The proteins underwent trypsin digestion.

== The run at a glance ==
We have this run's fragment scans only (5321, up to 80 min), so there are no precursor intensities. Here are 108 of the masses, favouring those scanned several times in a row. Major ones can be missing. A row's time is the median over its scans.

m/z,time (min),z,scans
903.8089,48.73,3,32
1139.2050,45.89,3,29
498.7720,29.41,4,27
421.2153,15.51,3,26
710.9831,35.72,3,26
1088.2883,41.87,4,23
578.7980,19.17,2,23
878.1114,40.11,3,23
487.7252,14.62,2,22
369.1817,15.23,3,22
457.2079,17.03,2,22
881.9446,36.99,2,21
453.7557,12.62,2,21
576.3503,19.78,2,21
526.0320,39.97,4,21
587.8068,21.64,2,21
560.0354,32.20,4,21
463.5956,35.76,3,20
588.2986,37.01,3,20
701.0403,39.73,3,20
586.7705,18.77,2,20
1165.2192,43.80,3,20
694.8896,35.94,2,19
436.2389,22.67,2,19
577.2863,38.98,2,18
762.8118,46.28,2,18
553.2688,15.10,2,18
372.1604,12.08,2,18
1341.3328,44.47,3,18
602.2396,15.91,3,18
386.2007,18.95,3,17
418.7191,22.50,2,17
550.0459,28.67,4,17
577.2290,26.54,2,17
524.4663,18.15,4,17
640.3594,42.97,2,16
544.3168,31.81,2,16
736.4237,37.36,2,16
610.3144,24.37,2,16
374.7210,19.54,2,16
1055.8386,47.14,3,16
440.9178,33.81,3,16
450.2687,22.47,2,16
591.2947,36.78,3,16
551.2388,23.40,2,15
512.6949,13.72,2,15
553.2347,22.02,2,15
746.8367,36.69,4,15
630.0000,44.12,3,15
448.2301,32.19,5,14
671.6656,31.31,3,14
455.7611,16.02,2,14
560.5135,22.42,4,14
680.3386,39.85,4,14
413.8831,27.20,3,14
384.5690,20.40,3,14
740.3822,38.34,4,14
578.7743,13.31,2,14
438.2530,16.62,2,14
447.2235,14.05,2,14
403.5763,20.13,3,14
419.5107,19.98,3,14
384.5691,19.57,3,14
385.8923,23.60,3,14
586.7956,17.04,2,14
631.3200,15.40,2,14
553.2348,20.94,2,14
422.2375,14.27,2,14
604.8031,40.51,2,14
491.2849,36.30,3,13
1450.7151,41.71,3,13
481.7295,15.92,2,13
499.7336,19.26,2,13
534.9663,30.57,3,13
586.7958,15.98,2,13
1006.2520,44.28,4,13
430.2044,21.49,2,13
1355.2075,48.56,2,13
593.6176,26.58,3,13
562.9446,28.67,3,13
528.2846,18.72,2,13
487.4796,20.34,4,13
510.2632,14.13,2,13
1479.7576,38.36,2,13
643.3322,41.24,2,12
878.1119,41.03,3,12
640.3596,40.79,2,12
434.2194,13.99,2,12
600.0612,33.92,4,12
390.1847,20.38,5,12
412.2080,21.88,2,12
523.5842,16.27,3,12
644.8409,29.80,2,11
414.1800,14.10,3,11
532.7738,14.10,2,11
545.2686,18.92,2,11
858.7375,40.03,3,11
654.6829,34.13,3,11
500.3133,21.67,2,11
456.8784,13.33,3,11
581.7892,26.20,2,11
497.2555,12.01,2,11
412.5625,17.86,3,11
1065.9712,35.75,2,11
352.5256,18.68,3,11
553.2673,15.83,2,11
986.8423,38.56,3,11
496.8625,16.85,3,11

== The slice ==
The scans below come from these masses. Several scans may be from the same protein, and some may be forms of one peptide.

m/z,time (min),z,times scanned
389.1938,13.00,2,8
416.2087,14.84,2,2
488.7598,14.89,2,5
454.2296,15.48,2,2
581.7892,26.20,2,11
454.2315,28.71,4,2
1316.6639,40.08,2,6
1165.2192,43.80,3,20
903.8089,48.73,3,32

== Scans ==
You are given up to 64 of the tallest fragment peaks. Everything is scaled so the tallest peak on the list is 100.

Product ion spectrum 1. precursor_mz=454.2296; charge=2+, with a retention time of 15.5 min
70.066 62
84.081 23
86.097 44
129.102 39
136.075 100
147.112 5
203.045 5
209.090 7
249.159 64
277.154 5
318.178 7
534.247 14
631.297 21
Assignments:
mz,ion
147.112,y1
318.178,y3
534.247,y5
631.297,y6
277.154,b2
129.102,y1-H2O
249.159,a2
70.066,immonium P
84.081,immonium K-NH3
86.097,immonium L/I
136.075,immonium Y
Peptide: YLPTDNGK
ID confidence: almost certain

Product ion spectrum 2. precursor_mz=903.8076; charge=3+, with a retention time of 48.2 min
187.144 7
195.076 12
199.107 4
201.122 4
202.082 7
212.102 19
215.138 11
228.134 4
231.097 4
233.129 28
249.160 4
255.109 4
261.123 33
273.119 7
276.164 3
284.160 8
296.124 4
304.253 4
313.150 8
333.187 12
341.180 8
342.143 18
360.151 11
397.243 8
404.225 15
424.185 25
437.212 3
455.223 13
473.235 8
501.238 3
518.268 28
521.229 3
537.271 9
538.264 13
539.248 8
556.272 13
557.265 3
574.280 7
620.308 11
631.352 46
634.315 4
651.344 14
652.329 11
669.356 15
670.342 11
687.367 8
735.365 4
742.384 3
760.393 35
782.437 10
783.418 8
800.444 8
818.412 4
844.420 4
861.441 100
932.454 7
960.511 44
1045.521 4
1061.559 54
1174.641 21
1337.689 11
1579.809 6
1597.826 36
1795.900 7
Assignments:
mz,ion
276.164,y2
333.187,y3
404.225,y4
518.268,y5
631.352,y6
760.393,y7
861.441,y8
960.511,y9
1061.559,y10
1174.641,y11
669.356,y12++
1597.826,y14
273.119,b3
360.151,b4
473.235,b5
574.280,b6
687.367,b7
800.444,b8
501.238,y5-NH3
742.384,y7-H2O
844.420,y8-NH3
1579.809,y14-H2O
255.109,b3-H2O
342.143,b4-H2O
455.223,b5-H2O
556.272,b6-H2O
670.342,b7-NH3
782.437,b8-H2O
783.418,b8-NH3
187.144,int(LT-CO)
199.107,int(PT)
201.122,int(SL)
202.082,int(NS)
212.102,int(NP)
215.138,int(LT)
228.134,int(IN)
231.097,int(TE)
233.129,int(PY-CO)
261.123,int(PY)
313.150,int(NPT)
424.185,int(PYY)
537.271,int(PYYL)
Peptide: SANSLTLINPTPYYLTVTELNAGTR
ID confidence: almost certain

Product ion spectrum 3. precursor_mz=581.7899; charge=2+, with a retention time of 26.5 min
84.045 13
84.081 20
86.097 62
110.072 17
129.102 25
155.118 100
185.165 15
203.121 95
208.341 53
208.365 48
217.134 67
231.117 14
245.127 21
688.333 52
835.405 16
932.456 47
Assignments:
mz,ion
688.333,y5
835.405,y6
932.456,y7
231.117,b2
129.102,y1-H2O
203.121,a2
84.045,immonium E-H2O
84.081,immonium K-NH3
110.072,immonium H
Peptide: VMPFFEQHK
ID confidence: highly likely

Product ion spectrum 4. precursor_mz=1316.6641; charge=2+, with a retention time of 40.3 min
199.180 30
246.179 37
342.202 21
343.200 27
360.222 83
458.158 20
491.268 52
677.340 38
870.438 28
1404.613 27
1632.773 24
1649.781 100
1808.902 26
Assignments:
mz,ion
246.179,y2
360.222,y3
491.268,y4
677.340,y5
1649.781,y13
342.202,b3
870.438,b8
1808.902,b16
343.200,y3-NH3
1632.773,y13-NH3
199.180,a2
Peptide: ILDATNNQLPQDRESLFWMNVK
ID confidence: highly likely

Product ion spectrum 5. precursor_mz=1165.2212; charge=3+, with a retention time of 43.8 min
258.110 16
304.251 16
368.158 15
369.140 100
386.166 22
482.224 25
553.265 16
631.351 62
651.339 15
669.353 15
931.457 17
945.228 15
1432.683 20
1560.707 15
Assignments:
mz,ion
631.351,y6
931.457,y9
1432.683,y13
258.110,b2
386.166,b3
669.353,b6
368.158,b3-H2O
369.140,b3-NH3
482.224,b4-NH3
553.265,b5-NH3
651.339,b6-H2O
Peptide: QEQLAVTNNDENSTYLIQSWVENADGVKDGR
ID confidence: about even

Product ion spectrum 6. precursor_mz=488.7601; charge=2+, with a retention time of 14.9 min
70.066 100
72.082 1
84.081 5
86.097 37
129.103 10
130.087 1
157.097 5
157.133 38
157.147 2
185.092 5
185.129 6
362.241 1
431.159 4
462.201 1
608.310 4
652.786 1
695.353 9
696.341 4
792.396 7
Assignments:
mz,ion
362.241,y3
608.310,y5
792.396,y7
185.129,b2
129.103,y1-H2O
130.087,y1-NH3
157.133,a2
157.097,int(PS-CO)
185.092,int(PS)
431.159,int(PSMD)
462.201,int(SMDK)
70.066,immonium P
84.081,immonium K-NH3
86.097,immonium L/I
Peptide: AIPSMDKSK
ID confidence: almost certain

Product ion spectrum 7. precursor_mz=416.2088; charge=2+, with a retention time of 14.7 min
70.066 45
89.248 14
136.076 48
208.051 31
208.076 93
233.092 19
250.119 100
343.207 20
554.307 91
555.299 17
Assignments:
mz,ion
343.207,y3
554.307,y5
250.119,a2
70.066,immonium P
136.076,immonium Y
Peptide: NYPNPAR
ID confidence: highly likely

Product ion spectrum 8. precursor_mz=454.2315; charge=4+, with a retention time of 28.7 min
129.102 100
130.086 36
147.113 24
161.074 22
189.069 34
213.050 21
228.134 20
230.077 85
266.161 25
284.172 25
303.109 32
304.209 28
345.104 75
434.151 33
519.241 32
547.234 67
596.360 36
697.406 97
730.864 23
Assignments:
mz,ion
147.113,y1
284.172,y2
596.360,y5
697.406,y6
189.069,b2
434.151,b4
547.234,b5
129.102,y1-H2O
130.086,y1-NH3
266.161,y2-H2O
161.074,a2
519.241,a5
228.134,int(NI)
230.077,int(ND)
303.109,int(GMN)
345.104,int(NDD)
Peptide: MGMNIINDDITGRVHK
ID confidence: highly likely

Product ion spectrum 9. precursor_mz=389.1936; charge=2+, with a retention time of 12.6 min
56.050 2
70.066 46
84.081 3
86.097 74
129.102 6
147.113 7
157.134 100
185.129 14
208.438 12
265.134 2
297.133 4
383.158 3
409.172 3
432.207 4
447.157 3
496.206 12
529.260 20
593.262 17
Compared with scan 6, this peptide measures about 199.13 Da lighter. Recurring here: scan 6's b2. Shifted by that mass: scan 6's y5 to 409.172 (y3 here), y7 to 593.262 (y5 here).
Assignments:
mz,ion
147.113,y1
409.172,y3
496.206,y4
593.262,y5
297.133,y5++
185.129,b2
129.102,y1-H2O
432.207,y4-CH4SO
529.260,y5-CH4SO
265.134,y5-CH4SO++
157.134,a2
447.157,int(PSM[Oxidation]D)
70.066,immonium P
84.081,immonium K-NH3
86.097,immonium L/I
Peptide: AIPSM[Oxidation]DK
ID confidence: almost certain

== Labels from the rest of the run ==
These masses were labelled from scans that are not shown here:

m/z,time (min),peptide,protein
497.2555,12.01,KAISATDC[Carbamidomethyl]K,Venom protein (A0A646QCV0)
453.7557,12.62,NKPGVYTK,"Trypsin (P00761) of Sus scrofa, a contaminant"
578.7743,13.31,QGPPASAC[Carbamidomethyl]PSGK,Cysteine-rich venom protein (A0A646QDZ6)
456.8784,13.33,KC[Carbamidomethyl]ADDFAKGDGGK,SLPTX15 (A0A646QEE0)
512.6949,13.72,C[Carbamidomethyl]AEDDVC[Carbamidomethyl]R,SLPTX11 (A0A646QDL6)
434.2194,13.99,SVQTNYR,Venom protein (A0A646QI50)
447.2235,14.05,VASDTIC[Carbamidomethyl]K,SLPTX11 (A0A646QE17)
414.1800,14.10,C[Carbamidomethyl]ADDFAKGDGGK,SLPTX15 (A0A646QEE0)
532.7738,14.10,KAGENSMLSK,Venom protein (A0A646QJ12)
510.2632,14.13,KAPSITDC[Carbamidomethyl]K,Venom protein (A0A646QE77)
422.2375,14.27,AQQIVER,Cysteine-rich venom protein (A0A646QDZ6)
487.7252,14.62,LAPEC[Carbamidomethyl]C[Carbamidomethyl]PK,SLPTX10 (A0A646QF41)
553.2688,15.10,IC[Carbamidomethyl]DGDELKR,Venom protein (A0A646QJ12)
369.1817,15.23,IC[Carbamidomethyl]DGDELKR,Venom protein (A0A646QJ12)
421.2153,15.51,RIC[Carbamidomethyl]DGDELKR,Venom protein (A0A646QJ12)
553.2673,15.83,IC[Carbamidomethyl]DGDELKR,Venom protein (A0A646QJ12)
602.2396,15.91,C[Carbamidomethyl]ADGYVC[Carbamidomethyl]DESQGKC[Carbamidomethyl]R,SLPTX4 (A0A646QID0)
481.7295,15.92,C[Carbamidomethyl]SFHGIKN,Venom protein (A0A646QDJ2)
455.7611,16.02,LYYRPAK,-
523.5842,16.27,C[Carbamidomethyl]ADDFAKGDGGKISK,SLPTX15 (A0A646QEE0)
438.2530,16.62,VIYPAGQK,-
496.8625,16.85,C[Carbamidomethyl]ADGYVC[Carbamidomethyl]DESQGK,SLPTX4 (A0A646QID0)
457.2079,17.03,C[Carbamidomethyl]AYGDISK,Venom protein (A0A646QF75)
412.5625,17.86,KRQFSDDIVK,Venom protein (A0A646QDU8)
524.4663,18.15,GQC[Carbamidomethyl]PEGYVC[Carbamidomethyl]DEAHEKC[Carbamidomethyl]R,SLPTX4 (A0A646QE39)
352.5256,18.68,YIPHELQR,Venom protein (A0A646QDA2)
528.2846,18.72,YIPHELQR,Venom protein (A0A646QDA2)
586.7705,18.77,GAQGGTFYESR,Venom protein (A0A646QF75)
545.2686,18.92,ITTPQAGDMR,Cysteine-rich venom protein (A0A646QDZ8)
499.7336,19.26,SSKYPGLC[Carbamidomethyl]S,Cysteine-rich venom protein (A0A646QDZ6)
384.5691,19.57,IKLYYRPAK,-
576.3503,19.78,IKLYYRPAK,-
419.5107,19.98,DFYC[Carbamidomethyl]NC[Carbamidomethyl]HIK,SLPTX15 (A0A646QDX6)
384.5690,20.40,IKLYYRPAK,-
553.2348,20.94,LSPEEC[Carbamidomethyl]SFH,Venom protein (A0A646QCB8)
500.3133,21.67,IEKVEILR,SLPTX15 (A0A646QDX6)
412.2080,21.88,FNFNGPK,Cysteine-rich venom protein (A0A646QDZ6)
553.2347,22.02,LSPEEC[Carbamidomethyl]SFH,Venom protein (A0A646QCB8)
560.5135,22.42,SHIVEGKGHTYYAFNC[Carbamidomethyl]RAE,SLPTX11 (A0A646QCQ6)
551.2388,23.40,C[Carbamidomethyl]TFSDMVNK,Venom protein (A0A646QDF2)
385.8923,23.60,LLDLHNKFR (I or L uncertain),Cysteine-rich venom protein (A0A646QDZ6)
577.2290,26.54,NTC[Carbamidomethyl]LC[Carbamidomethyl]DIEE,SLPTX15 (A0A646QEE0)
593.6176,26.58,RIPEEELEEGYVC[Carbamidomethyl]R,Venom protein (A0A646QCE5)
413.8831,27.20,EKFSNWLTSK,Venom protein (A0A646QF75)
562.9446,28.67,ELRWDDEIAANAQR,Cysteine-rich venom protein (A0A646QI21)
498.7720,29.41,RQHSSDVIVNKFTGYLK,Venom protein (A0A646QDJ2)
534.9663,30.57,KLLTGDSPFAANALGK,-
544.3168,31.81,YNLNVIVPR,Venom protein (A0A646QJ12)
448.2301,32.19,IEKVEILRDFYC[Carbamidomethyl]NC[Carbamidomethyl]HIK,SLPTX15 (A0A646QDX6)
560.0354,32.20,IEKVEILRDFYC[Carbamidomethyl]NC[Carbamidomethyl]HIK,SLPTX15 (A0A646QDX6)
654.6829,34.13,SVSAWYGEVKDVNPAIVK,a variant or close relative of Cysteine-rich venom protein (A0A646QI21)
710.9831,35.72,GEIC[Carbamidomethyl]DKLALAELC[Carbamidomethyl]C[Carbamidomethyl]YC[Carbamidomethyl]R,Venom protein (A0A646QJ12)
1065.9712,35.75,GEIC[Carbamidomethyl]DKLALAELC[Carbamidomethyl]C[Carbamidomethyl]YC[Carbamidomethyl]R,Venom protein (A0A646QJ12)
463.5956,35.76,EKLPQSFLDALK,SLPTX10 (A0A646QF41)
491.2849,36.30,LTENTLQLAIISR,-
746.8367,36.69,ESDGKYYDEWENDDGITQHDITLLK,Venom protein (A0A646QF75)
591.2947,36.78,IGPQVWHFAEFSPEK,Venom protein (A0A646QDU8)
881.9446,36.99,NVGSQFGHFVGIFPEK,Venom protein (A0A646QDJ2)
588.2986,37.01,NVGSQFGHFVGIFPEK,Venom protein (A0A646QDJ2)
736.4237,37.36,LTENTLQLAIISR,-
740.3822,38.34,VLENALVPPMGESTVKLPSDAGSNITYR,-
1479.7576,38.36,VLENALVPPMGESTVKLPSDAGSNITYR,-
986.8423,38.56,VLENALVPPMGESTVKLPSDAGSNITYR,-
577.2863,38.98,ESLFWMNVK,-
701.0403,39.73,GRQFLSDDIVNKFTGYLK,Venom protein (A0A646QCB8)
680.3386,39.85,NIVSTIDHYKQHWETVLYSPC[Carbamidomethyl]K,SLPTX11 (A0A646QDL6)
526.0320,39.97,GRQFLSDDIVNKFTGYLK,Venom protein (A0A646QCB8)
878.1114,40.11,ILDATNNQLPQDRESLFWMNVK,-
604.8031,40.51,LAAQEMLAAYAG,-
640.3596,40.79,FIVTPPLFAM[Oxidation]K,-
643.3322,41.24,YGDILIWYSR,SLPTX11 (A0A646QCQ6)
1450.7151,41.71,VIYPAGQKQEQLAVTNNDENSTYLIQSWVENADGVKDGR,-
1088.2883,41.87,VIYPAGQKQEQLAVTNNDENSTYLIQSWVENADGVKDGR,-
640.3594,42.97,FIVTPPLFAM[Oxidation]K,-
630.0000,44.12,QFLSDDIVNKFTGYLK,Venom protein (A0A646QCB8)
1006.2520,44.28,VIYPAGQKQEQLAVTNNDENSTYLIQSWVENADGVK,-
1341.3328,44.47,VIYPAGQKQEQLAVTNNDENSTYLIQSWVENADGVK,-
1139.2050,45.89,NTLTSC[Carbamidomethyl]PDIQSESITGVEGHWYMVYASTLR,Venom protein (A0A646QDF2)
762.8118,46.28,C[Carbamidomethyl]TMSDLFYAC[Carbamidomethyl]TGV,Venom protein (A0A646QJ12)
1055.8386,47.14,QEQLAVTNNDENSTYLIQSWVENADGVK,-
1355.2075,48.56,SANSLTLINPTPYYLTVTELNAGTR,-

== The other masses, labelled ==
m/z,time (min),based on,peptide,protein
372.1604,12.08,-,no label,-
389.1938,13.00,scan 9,AIPSM[Oxidation]DK,-
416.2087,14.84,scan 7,NYPNPAR,-
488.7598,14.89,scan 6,AIPSMDKSK,-
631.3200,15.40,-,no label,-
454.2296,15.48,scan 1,YLPTDNGK,-
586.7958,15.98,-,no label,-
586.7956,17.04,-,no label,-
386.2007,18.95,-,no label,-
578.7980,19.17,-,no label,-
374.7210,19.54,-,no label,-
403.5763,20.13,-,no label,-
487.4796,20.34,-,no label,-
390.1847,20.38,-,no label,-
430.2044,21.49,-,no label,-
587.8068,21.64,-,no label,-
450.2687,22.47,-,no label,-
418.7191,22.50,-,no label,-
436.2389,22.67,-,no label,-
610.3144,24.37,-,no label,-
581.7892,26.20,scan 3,VMPFFEQHK,-
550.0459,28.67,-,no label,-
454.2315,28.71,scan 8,MGMNIINDDITGRVHK,-
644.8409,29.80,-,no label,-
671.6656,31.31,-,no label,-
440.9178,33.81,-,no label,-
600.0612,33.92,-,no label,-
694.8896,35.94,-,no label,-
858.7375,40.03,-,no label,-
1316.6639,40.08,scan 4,ILDATNNQLPQDRESLFWMNVK,-
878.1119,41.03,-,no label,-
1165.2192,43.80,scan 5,QEQLAVTNNDENSTYLIQSWVENADGVKDGR (uncertain),-
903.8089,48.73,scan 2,SANSLTLINPTPYYLTVTELNAGTR,-